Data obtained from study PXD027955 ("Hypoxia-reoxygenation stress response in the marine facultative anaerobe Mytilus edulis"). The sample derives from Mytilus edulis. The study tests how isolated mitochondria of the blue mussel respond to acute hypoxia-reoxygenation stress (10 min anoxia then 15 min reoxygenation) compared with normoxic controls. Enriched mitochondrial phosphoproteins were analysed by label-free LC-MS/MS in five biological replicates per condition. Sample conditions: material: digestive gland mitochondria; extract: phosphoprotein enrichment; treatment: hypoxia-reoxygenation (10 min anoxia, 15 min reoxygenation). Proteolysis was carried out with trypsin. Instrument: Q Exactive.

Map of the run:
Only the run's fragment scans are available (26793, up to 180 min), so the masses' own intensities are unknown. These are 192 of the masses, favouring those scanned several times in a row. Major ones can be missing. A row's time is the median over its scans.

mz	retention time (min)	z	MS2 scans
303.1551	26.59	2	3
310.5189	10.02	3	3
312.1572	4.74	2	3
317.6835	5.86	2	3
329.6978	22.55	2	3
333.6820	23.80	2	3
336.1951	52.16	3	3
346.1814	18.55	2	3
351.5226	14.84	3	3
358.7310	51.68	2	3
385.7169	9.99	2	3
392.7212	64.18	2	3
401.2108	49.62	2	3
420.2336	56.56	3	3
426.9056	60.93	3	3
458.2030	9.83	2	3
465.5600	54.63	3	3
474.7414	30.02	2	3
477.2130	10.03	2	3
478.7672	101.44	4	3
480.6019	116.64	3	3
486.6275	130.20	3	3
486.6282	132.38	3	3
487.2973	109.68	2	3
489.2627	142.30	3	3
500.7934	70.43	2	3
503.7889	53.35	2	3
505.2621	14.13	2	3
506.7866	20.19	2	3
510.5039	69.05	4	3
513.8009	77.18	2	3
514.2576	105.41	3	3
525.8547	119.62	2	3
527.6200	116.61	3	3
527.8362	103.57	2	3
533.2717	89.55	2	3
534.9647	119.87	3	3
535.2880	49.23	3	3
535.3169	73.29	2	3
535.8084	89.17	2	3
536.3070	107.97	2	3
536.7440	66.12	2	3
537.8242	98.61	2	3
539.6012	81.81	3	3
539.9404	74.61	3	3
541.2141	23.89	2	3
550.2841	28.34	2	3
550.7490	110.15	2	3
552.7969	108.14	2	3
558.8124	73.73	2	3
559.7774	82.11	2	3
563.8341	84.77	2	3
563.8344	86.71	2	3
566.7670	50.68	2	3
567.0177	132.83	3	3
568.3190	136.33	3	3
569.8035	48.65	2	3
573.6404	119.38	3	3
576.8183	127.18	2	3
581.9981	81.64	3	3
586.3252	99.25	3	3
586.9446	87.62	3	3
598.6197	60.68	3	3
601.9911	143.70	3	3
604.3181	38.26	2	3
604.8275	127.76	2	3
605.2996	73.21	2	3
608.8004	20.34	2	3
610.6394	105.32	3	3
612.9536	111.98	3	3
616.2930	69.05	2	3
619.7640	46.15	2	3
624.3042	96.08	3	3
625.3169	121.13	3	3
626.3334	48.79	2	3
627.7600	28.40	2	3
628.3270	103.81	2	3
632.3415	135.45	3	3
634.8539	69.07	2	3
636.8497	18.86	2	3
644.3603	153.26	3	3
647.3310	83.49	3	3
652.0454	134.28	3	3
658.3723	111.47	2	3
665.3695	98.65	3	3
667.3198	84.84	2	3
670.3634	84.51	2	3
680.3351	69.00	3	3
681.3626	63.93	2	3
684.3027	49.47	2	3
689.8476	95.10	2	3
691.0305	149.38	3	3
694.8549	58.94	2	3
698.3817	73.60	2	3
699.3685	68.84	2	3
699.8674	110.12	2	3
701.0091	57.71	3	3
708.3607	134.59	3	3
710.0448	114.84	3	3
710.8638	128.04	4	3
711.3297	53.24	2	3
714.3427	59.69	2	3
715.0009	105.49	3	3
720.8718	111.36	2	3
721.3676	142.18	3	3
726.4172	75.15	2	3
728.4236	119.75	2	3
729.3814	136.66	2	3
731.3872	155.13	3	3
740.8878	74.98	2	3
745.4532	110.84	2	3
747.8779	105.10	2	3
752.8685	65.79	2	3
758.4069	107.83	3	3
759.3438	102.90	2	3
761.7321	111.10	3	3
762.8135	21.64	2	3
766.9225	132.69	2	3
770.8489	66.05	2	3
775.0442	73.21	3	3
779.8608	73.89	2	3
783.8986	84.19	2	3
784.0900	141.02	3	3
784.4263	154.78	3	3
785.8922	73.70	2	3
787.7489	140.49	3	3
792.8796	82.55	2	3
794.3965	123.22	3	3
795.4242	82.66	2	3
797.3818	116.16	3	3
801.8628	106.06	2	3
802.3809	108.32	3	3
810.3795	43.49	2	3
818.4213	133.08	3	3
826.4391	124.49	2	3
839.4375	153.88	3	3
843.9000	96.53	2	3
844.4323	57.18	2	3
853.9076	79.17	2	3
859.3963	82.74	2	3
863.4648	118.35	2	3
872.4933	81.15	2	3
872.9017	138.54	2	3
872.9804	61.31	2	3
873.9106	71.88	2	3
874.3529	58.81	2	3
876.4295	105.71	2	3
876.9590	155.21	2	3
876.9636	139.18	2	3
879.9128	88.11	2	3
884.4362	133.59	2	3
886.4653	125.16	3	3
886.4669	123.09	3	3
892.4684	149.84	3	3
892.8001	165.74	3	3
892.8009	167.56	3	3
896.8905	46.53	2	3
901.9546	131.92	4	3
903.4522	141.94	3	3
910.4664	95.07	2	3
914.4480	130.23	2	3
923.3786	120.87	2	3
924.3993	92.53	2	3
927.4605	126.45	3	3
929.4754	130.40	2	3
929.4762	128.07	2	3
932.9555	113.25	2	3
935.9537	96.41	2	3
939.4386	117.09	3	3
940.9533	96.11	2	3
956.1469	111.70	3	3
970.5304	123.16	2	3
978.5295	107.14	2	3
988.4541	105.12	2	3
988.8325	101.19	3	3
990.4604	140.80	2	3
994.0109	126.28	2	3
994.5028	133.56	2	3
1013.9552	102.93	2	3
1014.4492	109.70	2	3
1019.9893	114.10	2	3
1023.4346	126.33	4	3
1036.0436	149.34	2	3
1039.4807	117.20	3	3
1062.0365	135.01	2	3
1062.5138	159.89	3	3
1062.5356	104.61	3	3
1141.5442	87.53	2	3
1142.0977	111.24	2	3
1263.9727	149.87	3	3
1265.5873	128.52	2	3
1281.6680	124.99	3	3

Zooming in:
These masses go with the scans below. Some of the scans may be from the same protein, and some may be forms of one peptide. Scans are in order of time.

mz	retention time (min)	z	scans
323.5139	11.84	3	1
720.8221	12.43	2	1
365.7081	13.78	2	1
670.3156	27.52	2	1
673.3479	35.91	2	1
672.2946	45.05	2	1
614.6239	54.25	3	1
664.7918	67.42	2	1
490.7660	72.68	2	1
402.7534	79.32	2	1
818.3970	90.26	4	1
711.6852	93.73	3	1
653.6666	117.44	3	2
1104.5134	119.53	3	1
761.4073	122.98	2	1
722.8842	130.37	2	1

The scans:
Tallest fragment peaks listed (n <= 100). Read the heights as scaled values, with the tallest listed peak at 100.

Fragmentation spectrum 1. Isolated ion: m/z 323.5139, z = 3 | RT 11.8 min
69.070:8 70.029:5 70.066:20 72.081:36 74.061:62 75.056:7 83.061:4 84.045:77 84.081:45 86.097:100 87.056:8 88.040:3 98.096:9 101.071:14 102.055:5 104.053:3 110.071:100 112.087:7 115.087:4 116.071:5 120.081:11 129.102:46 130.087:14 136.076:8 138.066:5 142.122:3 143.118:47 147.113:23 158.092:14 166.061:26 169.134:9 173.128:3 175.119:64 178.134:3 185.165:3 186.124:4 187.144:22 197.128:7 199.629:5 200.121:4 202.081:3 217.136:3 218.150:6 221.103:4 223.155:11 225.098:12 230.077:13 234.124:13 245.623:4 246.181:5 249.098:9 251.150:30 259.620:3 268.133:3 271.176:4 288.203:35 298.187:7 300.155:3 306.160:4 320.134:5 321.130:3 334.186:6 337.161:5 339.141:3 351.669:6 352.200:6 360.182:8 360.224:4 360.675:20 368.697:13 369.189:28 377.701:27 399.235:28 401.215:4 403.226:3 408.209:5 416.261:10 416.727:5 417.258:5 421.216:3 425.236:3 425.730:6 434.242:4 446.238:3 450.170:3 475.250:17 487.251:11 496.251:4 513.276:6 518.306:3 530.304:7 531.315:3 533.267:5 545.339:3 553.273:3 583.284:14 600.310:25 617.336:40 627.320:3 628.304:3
Annotated peaks:
ion	m/z
y1	175.119
y2	288.203
y3	416.261
y4	530.304
y5	617.336
y6²⁺	377.701
y7²⁺	434.242
b3	352.200
b5	553.273
y1-NH3	158.092
y2-NH3	271.176
y3-NH3	399.235
y3-NH3²⁺	200.121
y4-NH3	513.276
y5-NH3	600.310
y6-H2O²⁺	368.697
y6-NH3²⁺	369.189
y7-H2O²⁺	425.236
y7-NH3²⁺	425.730
b2-H2O	197.128
b3-H2O	334.186
b4-H2O	421.216
b5-H2O²⁺	268.133
a1	74.061
a2	187.144
SN internal	202.081
IH-CO internal	223.155
HS internal	225.098
IH internal	251.150
HSN-H2O internal	321.130
HSN internal	339.141
imm. Q-NH3	84.045
imm. L/I	86.097
imm. N	87.056
imm. Q	101.071
imm. H	110.071
imm. R-NH3	112.087
Call: TIHSNQLR
Confidence in the match: 0.99
Protein: TRPA1 (MEDL_34026, A0A8S3SII9)

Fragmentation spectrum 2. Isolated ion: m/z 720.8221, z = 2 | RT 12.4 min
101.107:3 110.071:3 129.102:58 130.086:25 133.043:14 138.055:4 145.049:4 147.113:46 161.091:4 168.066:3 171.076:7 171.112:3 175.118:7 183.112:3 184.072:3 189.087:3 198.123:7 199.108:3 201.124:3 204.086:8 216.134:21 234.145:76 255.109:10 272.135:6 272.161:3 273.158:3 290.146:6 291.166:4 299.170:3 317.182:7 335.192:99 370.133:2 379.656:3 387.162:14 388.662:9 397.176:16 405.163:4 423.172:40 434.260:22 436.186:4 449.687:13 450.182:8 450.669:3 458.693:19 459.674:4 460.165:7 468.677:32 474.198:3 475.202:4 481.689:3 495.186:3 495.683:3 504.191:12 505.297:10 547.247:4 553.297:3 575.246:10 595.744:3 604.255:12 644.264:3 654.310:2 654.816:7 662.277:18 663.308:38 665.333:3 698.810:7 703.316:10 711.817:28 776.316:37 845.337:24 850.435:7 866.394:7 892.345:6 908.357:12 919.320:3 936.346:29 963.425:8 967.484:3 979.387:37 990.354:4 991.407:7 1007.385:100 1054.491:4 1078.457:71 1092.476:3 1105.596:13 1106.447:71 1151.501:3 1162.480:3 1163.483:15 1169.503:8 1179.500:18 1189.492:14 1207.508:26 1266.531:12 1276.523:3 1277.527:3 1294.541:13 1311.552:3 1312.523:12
Annotated peaks:
ion	m/z
y1	147.113
y2	234.145
y3	335.192
y4	434.260
y5	505.297
y6	665.333
y10	1054.491
y11	1169.503
y12²⁺	663.308
b2	272.135
b3	387.162
b4	474.198
b5	575.246
b6	662.277
b7	776.316
b7²⁺	388.662
b8	936.346
b8²⁺	468.677
b9	1007.385
b9²⁺	504.191
b10	1106.447
b11	1207.508
b11²⁺	604.255
b12	1294.541
y1-H2O	129.102
y1-NH3	130.086
y2-H2O	216.134
y3-H2O	317.182
y11-H2O	1151.501
y12-H2O²⁺	654.310
b2-NH3	255.109
b3-NH3	370.133
b6-H2O	644.264
b7-H2O²⁺	379.656
b8-NH3	919.320
b8-H2O²⁺	459.674
b8-NH3²⁺	460.165
b9-NH3	990.354
b9-H2O²⁺	495.186
b9-NH3²⁺	495.683
b11-H2O	1189.492
b11-NH3²⁺	595.744
b12-H2O	1276.523
a5	547.247
a8	908.357
a9	979.387
a10	1078.457
a11	1179.500
a12	1266.531
p-H2O²⁺	711.817
ST-CO internal	161.091
ST-H2O internal	171.076
AV internal	171.112
VT-H2O internal	183.112
ST internal	189.087
VT internal	201.124
AVT internal	272.161
imm. K	101.107
imm. C(cam)	133.043
b12-H2O iso1	1277.527
Call: DRDSTSNC[Carbamidomethyl]AVTSK
Confidence in the match: 0.99
Protein: Fibrinogen C-terminal domain-containing protein (MEDL_59367, A0A8S3UTU1)

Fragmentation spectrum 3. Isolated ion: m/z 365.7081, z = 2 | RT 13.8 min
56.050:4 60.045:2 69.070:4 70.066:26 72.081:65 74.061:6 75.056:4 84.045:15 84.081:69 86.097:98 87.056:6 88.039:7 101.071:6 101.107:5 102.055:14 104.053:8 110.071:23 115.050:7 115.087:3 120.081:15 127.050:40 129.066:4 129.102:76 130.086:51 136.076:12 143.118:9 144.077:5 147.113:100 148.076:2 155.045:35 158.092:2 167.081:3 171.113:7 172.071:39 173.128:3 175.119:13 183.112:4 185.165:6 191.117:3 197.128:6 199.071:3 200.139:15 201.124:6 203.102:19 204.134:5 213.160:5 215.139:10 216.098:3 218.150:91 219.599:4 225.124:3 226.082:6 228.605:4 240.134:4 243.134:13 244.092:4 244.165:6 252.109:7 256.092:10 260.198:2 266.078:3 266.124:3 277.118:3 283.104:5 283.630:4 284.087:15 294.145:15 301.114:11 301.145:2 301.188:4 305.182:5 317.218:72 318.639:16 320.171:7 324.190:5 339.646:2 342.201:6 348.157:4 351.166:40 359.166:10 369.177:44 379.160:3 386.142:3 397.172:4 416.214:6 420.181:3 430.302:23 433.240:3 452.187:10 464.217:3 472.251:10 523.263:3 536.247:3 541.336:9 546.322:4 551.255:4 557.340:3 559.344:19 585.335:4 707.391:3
Annotated peaks:
ion	m/z
y1	147.113
y2	218.150
y3	317.218
y4	430.302
y5	559.344
b2	172.071
b3	301.114
y1-H2O	129.102
y1-NH3	130.086
y2-H2O	200.139
y2-NH3	201.124
y5-H2O	541.336
b2-NH3	155.045
b3-H2O	283.104
b3-NH3	284.087
b4-NH3	397.172
a2	144.077
VA-CO internal	143.118
VA internal	171.113
IV-CO internal	185.165
IV internal	213.160
EI-CO internal	215.139
NE-CO internal	216.098
EI-H2O internal	225.124
NE-H2O internal	226.082
EI internal	243.134
NE internal	244.092
EIV-H2O internal	324.190
EIV internal	342.201
imm. V	72.081
imm. E-H2O	84.045
imm. K-NH3	84.081
imm. L/I	86.097
imm. N	87.056
imm. K	101.107
imm. E	102.055
Call: GNEIVAK
Confidence in the match: 0.98
Protein: TRPA1 (MEDL_34026, A0A8S3SII9)

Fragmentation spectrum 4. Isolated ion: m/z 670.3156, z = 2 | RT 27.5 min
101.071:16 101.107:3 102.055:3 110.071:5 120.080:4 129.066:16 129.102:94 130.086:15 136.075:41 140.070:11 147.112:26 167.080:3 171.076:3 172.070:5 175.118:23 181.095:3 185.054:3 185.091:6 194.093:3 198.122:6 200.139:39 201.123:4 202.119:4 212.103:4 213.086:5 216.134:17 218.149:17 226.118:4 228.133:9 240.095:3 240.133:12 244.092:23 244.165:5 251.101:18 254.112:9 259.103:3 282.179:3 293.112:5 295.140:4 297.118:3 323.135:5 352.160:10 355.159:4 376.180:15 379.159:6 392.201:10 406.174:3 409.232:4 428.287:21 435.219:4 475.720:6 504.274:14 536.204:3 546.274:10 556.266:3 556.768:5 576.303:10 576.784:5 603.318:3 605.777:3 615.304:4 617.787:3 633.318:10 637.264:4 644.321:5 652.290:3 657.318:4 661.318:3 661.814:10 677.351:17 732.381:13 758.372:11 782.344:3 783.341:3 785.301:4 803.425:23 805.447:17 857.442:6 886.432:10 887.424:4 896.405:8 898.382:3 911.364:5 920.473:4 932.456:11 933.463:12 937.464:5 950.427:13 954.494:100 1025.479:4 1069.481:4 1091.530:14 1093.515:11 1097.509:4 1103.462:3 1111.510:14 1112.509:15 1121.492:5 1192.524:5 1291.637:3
Annotated peaks:
ion	m/z
y1	147.112
y3	376.180
y4	504.274
y5	633.318
y6	732.381
y7	803.425
y8	932.456
y10²⁺	605.777
b2	129.066
b3	244.092
b5	536.204
b11	1192.524
y1-H2O	129.102
y1-NH3	130.086
y5-H2O	615.304
a2	101.071
imm. K	101.107
imm. E	102.055
imm. Y	136.075
y8 iso1	933.463
Call: GADYEAVEKNDK via the M+1 peak
Confidence in the match: 0.99
Protein: TRPA1 (MEDL_34026, A0A8S3SII9)

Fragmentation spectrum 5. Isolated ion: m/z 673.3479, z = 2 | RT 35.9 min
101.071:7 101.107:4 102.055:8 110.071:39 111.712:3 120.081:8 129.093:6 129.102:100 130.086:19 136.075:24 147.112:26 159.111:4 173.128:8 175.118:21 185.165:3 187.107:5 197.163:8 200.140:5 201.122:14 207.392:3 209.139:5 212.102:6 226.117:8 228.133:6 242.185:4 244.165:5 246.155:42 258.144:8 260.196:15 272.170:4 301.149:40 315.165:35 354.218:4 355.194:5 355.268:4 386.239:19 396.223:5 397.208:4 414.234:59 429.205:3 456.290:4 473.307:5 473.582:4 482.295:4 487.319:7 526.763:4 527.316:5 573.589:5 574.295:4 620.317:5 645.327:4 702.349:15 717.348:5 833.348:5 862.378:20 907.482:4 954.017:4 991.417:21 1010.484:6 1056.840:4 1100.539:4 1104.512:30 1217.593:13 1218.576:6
Annotated peaks:
ion	m/z
y1	175.118
y2	246.155
y5	574.295
y6	645.327
y7	702.349
y8	862.378
y9	991.417
y10	1104.512
y11	1217.593
b2	242.185
b3	355.268
b10	1100.539
a1	101.107
imm. E	102.055
Call: KLIEC[Carbamidomethyl]GANVDAR
Confidence in the match: 0.99
Protein: TRPA1 (MEDL_34026, A0A8S3SII9)

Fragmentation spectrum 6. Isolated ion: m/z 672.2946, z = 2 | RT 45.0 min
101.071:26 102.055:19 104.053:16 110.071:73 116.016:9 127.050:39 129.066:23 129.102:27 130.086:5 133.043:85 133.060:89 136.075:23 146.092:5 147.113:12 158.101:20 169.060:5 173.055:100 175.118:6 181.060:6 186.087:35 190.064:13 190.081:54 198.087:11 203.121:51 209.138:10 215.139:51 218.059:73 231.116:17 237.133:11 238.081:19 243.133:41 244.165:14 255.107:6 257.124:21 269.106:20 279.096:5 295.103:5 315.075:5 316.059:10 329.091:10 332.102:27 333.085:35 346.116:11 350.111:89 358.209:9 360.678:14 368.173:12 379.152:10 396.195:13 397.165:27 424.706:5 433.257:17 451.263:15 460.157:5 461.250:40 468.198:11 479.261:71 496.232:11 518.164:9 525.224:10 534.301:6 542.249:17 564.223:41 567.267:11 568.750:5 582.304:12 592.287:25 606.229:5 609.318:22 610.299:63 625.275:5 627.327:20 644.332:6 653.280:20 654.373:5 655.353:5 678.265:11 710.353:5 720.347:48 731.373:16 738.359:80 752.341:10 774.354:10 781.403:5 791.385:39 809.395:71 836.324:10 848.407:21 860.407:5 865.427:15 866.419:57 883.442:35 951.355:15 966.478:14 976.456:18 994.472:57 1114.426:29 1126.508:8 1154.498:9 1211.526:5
Annotated peaks:
ion	m/z
y1	133.060
y2	190.081
y3	350.111
y6	606.229
b2	243.133
b4	479.261
b5	610.299
b6	738.359
b7	809.395
b8	866.419
b9	994.472
b10	1154.498
b11	1211.526
y2-NH3	173.055
y3-H2O	332.102
y3-NH3	333.085
y4-H2O	460.157
y5-NH3	518.164
b4-H2O	461.250
b5-H2O	592.287
b6-H2O	720.347
b6-H2O²⁺	360.678
b7-H2O	791.385
b7-H2O²⁺	396.195
b8-H2O	848.407
b8-H2O²⁺	424.706
b9-H2O	976.456
b10-H2O²⁺	568.750
a1	102.055
a2	215.139
a4	451.263
a5	582.304
a7	781.403
a9	966.478
a10	1126.508
AG internal	129.066
GQ internal	186.087
C[Carbamidomethyl]G-CO internal	190.064
VH-CO internal	209.138
C[Carbamidomethyl]G internal	218.059
VH internal	237.133
QAG internal	257.124
HM internal	269.106
GQC[Carbamidomethyl] internal	346.116
VHM internal	368.173
HMQ internal	397.165
HMQA internal	468.198
VHMQ internal	496.232
imm. Q	101.071
imm. M	104.053
imm. H	110.071
imm. C(cam)	133.043
Call: EIVHMQAGQC[Carbamidomethyl]GN
Confidence in the match: 0.99
Protein: Tubulin beta chain (MEDL_13752, A0A8S3QW63)

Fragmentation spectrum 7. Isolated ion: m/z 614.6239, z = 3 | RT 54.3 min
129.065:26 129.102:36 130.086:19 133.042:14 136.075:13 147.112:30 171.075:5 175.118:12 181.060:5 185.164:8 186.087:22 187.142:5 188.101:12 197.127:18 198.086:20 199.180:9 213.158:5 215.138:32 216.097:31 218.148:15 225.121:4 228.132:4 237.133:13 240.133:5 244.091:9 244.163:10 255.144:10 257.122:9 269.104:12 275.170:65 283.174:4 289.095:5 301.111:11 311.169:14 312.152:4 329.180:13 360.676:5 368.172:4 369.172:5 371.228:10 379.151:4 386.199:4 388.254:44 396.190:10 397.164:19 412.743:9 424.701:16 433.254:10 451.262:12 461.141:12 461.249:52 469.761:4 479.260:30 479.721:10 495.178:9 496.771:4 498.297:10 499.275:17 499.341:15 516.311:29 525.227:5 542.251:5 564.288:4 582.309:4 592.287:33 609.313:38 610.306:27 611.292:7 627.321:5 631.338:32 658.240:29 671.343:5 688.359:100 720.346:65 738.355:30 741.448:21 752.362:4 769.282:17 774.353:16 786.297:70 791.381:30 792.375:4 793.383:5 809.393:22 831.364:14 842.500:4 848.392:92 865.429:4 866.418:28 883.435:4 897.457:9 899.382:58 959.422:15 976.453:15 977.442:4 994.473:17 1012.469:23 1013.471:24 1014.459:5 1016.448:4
Against scan 6, this peptide measures about 498.28 Da heavier. Recurring here: that scan's b4, b6, b7, b8 and b9. Shifted by that mass: that scan's y1 to 631.338 (y6 here), y2 to 688.359 (y7 here), y3 to 848.392 (y8 here).
Annotated peaks:
ion	m/z
y1	147.112
y2	218.148
y3	275.170
y4	388.254
y5	516.311
y6	631.338
y7	688.359
y8	848.392
y8²⁺	424.701
y9	976.453
b4	479.260
b4²⁺	240.133
b6	738.355
b7	809.393
b8	866.418
b9	994.473
y1-H2O	129.102
y1-NH3	130.086
y4-NH3	371.228
y8-NH3	831.364
y9-NH3	959.422
y10-NH3	1016.448
b2-H2O	225.121
b4-H2O	461.249
b5-H2O	592.287
b6-H2O	720.346
b6-H2O²⁺	360.676
b7-H2O	791.381
b7-NH3	792.375
b9-NH3	977.442
a2	215.138
a4	451.262
AG internal	129.065
IV-CO internal	185.164
GQ internal	186.087
IV internal	213.158
N[Deamidated]Q-CO internal	216.097
VH internal	237.133
N[Deamidated]Q internal	244.091
QAG internal	257.122
HM internal	269.104
QC[Carbamidomethyl] internal	289.095
GN[Deamidated]Q internal	301.111
VHM internal	368.172
HMQ internal	397.164
QC[Carbamidomethyl]GN[Deamidated] internal	461.141
imm. C(cam)	133.042
Call: EIVHMQAGQC[Carbamidomethyl]GN[Deamidated]QIGAK
Confidence in the match: 0.98
Protein: Tubulin beta chain (MEDL_13752, A0A8S3QW63)

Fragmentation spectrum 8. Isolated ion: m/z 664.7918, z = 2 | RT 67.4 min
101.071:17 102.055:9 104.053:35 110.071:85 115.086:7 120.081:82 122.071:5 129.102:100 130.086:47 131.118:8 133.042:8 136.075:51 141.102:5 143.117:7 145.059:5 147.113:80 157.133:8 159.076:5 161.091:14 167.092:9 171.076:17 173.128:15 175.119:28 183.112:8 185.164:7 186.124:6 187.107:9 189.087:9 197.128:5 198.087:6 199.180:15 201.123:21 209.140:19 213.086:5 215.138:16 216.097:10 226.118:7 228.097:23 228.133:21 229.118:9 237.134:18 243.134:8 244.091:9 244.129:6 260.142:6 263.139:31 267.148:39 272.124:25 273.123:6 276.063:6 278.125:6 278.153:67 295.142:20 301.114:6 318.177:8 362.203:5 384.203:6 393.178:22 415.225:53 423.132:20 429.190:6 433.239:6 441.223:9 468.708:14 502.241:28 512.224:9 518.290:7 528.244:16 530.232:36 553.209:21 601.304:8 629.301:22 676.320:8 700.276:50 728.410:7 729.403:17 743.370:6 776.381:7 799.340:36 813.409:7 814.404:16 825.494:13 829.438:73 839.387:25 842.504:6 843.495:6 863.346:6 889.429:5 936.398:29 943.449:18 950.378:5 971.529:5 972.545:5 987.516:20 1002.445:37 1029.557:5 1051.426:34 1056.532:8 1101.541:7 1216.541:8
Annotated peaks:
ion	m/z
y1	147.113
y2	278.153
y4	553.209
y5	700.276
y6	799.340
b2	189.087
b4	393.178
b5	530.232
b6	629.301
b8	936.398
b8²⁺	468.708
b9	1051.426
y1-H2O	129.102
y1-NH3	130.086
y2-H2O	260.142
b2-H2O	171.076
b3-H2O	228.097
b5-H2O	512.224
a2	161.091
a5	502.241
a6	601.304
FHV internal	384.203
FC[Carbamidomethyl]D internal	423.132
GFHV internal	441.223
imm. M	104.053
imm. H	110.071
imm. F	120.081
imm. C(cam)	133.042
Call: TSGFHVFC[Carbamidomethyl]DMK
Confidence in the match: 0.99
Protein: Fibrinogen C-terminal domain-containing protein (MEDL_59367, A0A8S3UTU1)

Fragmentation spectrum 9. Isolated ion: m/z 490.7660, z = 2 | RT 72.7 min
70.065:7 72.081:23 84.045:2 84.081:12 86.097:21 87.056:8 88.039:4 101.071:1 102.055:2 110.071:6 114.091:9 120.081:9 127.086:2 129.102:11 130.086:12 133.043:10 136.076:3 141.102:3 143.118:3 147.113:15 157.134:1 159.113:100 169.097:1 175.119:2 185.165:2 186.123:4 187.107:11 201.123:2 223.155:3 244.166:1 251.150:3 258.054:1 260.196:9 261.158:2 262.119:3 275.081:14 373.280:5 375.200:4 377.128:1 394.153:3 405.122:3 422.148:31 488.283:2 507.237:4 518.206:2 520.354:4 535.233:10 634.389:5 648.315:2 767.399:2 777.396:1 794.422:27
Annotated peaks:
ion	m/z
y1	147.113
y2	260.196
y3	373.280
y4	520.354
y5	634.389
y6	794.422
b2	187.107
y1-H2O	129.102
y1-NH3	130.086
y6-NH3	777.396
b2-H2O	169.097
a2	159.113
FL internal	261.158
NF internal	262.119
C[Carbamidomethyl]N internal	275.081
NFL internal	375.200
C[Carbamidomethyl]NF internal	422.148
NFLI internal	488.283
C[Carbamidomethyl]NFL internal	535.233
imm. V	72.081
imm. K-NH3	84.081
imm. L/I	86.097
imm. N	87.056
imm. F	120.081
imm. C(cam)	133.043
Call: SVC[Carbamidomethyl]NFLIK
Confidence in the match: 0.99
Protein: TRPA1 (MEDL_34026, A0A8S3SII9)

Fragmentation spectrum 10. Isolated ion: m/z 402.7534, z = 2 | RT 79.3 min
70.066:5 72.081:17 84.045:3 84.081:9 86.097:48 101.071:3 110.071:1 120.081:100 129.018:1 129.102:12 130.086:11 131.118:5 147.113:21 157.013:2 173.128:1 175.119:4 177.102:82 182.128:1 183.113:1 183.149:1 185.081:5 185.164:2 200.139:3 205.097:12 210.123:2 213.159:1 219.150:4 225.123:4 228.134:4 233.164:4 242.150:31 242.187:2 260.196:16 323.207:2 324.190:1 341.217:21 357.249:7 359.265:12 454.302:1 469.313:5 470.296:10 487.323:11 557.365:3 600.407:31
Annotated peaks:
ion	m/z
y1	147.113
y2	260.196
y3	359.265
y4	487.323
y5	600.407
b2	205.097
y1-H2O	129.102
y1-NH3	130.086
y2-H2O	242.187
y4-H2O	469.313
y4-NH3	470.296
a2	177.102
VL-CO internal	185.164
QV-CO internal	200.139
VL internal	213.159
QV internal	228.134
LQ internal	242.150
LQV internal	341.217
LQVL internal	454.302
imm. V	72.081
imm. Q-NH3	84.045
imm. K-NH3	84.081
imm. L/I	86.097
imm. Q	101.071
imm. F	120.081
Call: GFLQVLK
Confidence in the match: 0.90
Protein: TRPA1 (MEDL_34026, A0A8S3SII9)

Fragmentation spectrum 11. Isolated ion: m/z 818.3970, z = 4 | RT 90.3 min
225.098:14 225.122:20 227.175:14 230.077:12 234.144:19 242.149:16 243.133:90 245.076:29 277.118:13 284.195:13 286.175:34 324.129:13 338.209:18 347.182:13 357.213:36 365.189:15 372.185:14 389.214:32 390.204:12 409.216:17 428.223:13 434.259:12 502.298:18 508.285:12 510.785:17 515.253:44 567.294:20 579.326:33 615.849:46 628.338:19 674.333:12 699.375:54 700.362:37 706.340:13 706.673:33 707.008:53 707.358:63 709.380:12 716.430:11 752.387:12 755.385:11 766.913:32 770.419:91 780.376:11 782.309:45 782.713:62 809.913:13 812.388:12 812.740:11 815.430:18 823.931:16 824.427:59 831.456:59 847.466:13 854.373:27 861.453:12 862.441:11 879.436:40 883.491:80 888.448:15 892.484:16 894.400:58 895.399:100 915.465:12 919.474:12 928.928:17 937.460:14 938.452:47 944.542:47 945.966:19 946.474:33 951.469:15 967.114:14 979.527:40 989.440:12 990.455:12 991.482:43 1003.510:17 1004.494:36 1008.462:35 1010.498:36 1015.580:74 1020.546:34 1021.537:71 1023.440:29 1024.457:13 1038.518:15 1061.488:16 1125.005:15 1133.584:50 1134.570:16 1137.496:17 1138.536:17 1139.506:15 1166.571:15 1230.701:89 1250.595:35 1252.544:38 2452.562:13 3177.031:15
Annotated peaks:
ion	m/z
y2	234.144
y4	428.223
y5	515.253
y6	628.338
y7	699.375
y8	770.419
y9	883.491
y10	1020.546
y10²⁺	510.785
y12	1230.701
y12²⁺	615.849
y15²⁺	766.913
y16²⁺	823.931
y17²⁺	888.448
y18²⁺	945.966
y19²⁺	1010.498
y21²⁺	1125.005
b2	243.133
b10	1021.537
b12	1250.595
b28³⁺	967.114
y16-NH3²⁺	815.430
y17-H2O²⁺	879.436
y18-NH3²⁺	937.460
b2-H2O	225.122
b3-H2O	338.209
b8-H2O	861.453
b10-H2O	1003.510
ADH internal	324.129
y16²⁺ iso1	824.427
y18²⁺ iso1	946.474
Call: ELLIADHSAANDEDENSNTPLHLAALSGHSK via the M+1 peak
Confidence in the match: 0.99
Protein: TRPA1 (MEDL_34026, A0A8S3SII9)

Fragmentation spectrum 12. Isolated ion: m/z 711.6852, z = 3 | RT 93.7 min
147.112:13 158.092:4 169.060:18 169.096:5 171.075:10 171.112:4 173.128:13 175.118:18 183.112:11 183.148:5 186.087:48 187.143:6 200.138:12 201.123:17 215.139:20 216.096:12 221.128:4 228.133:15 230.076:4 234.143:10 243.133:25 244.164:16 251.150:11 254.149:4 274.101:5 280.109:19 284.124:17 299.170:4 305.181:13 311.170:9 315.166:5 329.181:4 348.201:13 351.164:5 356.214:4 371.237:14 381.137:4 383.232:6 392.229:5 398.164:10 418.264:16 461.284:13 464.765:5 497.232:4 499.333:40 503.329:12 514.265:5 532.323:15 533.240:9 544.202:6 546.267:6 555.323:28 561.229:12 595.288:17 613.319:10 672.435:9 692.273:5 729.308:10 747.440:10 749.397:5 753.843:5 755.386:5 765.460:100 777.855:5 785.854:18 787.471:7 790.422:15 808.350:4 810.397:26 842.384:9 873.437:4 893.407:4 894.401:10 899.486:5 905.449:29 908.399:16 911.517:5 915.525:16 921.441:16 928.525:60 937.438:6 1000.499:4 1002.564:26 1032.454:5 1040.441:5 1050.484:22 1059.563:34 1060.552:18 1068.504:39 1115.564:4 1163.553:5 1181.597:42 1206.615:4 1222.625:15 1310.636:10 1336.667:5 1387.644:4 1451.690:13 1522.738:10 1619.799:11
Annotated peaks:
ion	m/z
y1	147.112
y2	234.143
y3	305.181
y4	418.264
y5	555.323
y7	765.460
y7²⁺	383.232
y8	928.525
y8²⁺	464.765
y9	1059.563
y10	1222.625
y11	1336.667
y12	1451.690
y13	1522.738
y14	1619.799
y14²⁺	810.397
b2	186.087
b3	299.170
b5	514.265
y4-NH3²⁺	201.123
y7-H2O	747.440
b2-NH3	169.060
b5-NH3	497.232
b9-H2O	893.407
b9-NH3	894.401
a2	158.092
PAD internal	284.124
LNT-H2O internal	311.170
LNT internal	329.181
PLH internal	348.201
PADN internal	398.164
PLHL internal	461.284
PLHLA internal	532.323
PADNY internal	561.229
PADNYM internal	692.273
Call: ANLNTPADNYMYPLHLASK
Confidence in the match: 0.99
Protein: TRPA1 (MEDL_34026, A0A8S3SII9)

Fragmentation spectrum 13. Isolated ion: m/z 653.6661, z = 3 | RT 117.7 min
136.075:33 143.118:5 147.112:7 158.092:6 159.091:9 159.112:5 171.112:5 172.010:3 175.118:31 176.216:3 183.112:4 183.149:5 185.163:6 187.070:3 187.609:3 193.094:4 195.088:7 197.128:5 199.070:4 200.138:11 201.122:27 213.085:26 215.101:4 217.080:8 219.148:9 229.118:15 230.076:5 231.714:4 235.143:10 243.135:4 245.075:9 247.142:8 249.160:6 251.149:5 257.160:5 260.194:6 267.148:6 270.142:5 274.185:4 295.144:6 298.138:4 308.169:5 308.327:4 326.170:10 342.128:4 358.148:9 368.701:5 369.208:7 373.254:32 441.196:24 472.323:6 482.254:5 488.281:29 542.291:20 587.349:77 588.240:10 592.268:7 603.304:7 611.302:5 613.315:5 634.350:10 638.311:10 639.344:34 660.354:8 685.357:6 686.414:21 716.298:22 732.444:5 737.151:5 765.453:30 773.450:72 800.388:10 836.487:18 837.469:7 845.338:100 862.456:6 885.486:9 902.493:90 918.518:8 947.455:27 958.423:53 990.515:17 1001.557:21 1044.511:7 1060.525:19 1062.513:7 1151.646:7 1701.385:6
Annotated peaks:
ion	m/z
y1	175.118
y2	274.185
y3	373.254
y4	488.281
y5	587.349
y6	686.414
y7	773.450
y8	902.493
y9	1001.557
b2	195.088
b3	358.148
b5	588.240
b7	716.298
b8	845.338
b9	958.423
y1-NH3	158.092
y2-NH3	257.160
EG internal	187.070
ES-H2O internal	199.070
VE-CO internal	201.122
VD internal	215.101
ES internal	217.080
VE internal	229.118
EL internal	243.135
imm. Y	136.075
Call: GHYTEGAELVESVVDVVR
Confidence in the match: 0.99
Protein: a variant or close relative of Tubulin beta chain (MEDL_13752, A0A8S3QW63)

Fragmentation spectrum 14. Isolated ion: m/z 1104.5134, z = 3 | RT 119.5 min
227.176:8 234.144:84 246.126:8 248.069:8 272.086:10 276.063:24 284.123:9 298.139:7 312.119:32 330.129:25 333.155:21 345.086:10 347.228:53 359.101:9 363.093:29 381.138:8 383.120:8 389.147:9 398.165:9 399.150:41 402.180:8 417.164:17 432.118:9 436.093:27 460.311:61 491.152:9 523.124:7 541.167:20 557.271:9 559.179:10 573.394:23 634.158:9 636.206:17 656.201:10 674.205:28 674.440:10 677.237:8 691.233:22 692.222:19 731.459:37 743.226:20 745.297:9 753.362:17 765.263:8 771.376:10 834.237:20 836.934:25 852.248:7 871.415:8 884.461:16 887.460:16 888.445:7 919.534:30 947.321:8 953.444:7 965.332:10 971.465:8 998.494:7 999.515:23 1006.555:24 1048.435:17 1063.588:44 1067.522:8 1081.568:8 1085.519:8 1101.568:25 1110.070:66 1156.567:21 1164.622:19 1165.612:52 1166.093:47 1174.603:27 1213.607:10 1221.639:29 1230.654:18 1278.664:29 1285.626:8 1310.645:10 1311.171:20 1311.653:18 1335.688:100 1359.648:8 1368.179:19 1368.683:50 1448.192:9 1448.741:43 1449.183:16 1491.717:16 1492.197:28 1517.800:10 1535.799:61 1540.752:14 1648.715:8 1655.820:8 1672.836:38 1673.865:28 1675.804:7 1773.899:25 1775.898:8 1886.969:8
Annotated peaks:
ion	m/z
y2	234.144
y3	347.228
y4	460.311
y5	573.394
y6	674.440
y7	731.459
y9	919.534
y10	1006.555
y11	1063.588
y12	1164.622
y13	1221.639
y14	1278.664
y15	1335.688
y17	1535.799
y18	1672.836
y18²⁺	836.934
y19	1773.899
y19²⁺	887.460
y20	1886.969
y22²⁺	1081.568
y23²⁺	1110.070
y25²⁺	1230.654
y26²⁺	1310.645
y27²⁺	1368.179
y28²⁺	1448.192
y29²⁺	1491.717
b3	330.129
b4	417.164
b6	692.222
b7	852.248
b8	965.332
y17-H2O	1517.800
y18-NH3	1655.820
y21-NH3²⁺	999.515
y23-NH3²⁺	1101.568
y24-NH3²⁺	1165.612
y27-NH3²⁺	1359.648
b3-H2O	312.119
b4-H2O	399.150
b5-H2O	559.179
b6-H2O	674.205
b7-H2O	834.237
b8-H2O	947.321
LL internal	227.176
SC[Carbamidomethyl] internal	248.069
C[Carbamidomethyl]D internal	276.063
QGF internal	333.155
SC[Carbamidomethyl]D-H2O internal	345.086
SC[Carbamidomethyl]D internal	363.093
DC[Carbamidomethyl]L internal	389.147
C[Carbamidomethyl]LQ internal	402.180
C[Carbamidomethyl]DC[Carbamidomethyl] internal	436.093
SC[Carbamidomethyl]DC[Carbamidomethyl] internal	523.124
y27²⁺ iso1	1368.683
Call: EAESC[Carbamidomethyl]DC[Carbamidomethyl]LQGFQLTHSLGGGTGSGMGTLLISK
Confidence in the match: 0.90
Protein: Tubulin beta chain (MEDL_13752, A0A8S3QW63)

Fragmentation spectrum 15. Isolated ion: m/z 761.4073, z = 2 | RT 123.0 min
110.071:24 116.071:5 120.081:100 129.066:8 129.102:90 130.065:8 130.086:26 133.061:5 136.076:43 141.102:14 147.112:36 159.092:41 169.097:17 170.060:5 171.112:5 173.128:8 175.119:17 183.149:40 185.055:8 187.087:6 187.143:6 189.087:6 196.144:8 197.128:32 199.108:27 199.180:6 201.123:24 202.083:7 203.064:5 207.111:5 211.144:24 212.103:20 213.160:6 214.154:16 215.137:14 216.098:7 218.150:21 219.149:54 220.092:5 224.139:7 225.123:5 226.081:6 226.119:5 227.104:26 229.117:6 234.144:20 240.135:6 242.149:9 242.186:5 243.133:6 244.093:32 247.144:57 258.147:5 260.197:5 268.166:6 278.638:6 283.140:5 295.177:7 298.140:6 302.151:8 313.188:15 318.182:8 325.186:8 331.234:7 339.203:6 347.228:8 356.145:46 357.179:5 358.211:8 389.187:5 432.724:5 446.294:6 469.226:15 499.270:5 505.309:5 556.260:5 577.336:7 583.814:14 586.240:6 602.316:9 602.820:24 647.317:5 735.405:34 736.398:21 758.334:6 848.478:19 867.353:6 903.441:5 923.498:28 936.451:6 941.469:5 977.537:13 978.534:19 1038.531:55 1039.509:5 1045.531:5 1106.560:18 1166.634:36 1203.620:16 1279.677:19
Annotated peaks: none made
Call: no reliable match

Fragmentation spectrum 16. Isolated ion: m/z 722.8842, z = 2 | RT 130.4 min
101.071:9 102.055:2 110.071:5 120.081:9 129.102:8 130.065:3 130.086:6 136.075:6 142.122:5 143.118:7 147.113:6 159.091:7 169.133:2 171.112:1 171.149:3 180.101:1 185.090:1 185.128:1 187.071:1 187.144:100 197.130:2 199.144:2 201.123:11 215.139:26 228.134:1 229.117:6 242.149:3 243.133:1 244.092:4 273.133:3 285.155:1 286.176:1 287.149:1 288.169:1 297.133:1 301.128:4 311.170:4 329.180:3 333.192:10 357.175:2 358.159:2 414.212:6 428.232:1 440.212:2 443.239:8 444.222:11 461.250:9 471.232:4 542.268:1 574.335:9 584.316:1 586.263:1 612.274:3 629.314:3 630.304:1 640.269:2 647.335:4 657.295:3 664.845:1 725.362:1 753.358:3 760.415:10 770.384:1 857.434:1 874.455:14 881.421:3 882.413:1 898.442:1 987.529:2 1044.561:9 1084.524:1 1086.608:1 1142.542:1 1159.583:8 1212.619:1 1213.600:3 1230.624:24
Annotated peaks:
ion	m/z
y1	147.113
y2	333.192
y3	461.250
y4	574.335
y5	760.415
y6	874.455
y8	1044.561
y9	1159.583
y10	1230.624
b2	215.139
b3	286.176
y1-H2O	129.102
y1-NH3	130.086
y3-H2O	443.239
y3-NH3	444.222
y6-NH3	857.434
y10-H2O	1212.619
y10-NH3	1213.600
b2-H2O	197.130
b5-H2O	440.212
a2	187.144
GI-CO internal	143.118
GI internal	171.112
IA internal	185.128
AD internal	187.071
IN internal	228.134
LQ internal	242.149
ADG internal	244.092
NW-CO internal	273.133
GIN internal	285.155
NW internal	301.128
IADG internal	357.175
INW internal	414.212
GINW internal	471.232
NWLQ internal	542.268
imm. Q	101.071
imm. W	159.091
Call: TIADGINWLQWK
Confidence in the match: 0.99
Protein: Fibrinogen C-terminal domain-containing protein (MEDL_59367, A0A8S3UTU1)

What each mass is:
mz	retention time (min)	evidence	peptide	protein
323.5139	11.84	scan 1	TIHSNQLR	TRPA1 (A0A8S3SII9)
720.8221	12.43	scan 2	DRDSTSNC[Carbamidomethyl]AVTSK	Fibrinogen C-terminal domain-containing protein (A0A8S3UTU1)
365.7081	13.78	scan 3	GNEIVAK	TRPA1 (A0A8S3SII9)
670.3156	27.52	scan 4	GADYEAVEKNDK via the M+1 peak	TRPA1 (A0A8S3SII9)
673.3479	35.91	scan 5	KLIEC[Carbamidomethyl]GANVDAR	TRPA1 (A0A8S3SII9)
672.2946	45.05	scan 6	EIVHMQAGQC[Carbamidomethyl]GN	Tubulin beta chain (A0A8S3QW63)
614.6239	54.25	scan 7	EIVHMQAGQC[Carbamidomethyl]GN[Deamidated]QIGAK	Tubulin beta chain (A0A8S3QW63)
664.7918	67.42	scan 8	TSGFHVFC[Carbamidomethyl]DMK	Fibrinogen C-terminal domain-containing protein (A0A8S3UTU1)
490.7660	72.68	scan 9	SVC[Carbamidomethyl]NFLIK	TRPA1 (A0A8S3SII9)
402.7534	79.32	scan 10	GFLQVLK	TRPA1 (A0A8S3SII9)
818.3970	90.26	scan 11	ELLIADHSAANDEDENSNTPLHLAALSGHSK via the M+1 peak	TRPA1 (A0A8S3SII9)
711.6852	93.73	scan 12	ANLNTPADNYMYPLHLASK	TRPA1 (A0A8S3SII9)
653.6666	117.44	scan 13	GHYTEGAELVESVVDVVR	a variant or close relative of Tubulin beta chain (A0A8S3QW63)
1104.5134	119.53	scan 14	EAESC[Carbamidomethyl]DC[Carbamidomethyl]LQGFQLTHSLGGGTGSGMGTLLISK	Tubulin beta chain (A0A8S3QW63)
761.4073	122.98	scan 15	not assigned	-
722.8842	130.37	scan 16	TIADGINWLQWK	Fibrinogen C-terminal domain-containing protein (A0A8S3UTU1)

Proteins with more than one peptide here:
- Scans 1, 3, 4, 5, 9, 10, 11 and 12: 8 peptides of TRPA1 (MEDL_34026, A0A8S3SII9). These scans cover residues 152-159, 187-198, 253-260, 283-289, 406-424, 505-516, 558-564 and 598-628 of its 1102 residues.
- Scans 2, 8 and 16: 3 peptides of Fibrinogen C-terminal domain-containing protein (MEDL_59367, A0A8S3UTU1). These scans cover residues 61-71, 126-138 and 162-173 of its 189 residues.
- Scans 6, 7, 13 and 14: 4 peptides of Tubulin beta chain (MEDL_13752, A0A8S3QW63) or of its close relatives.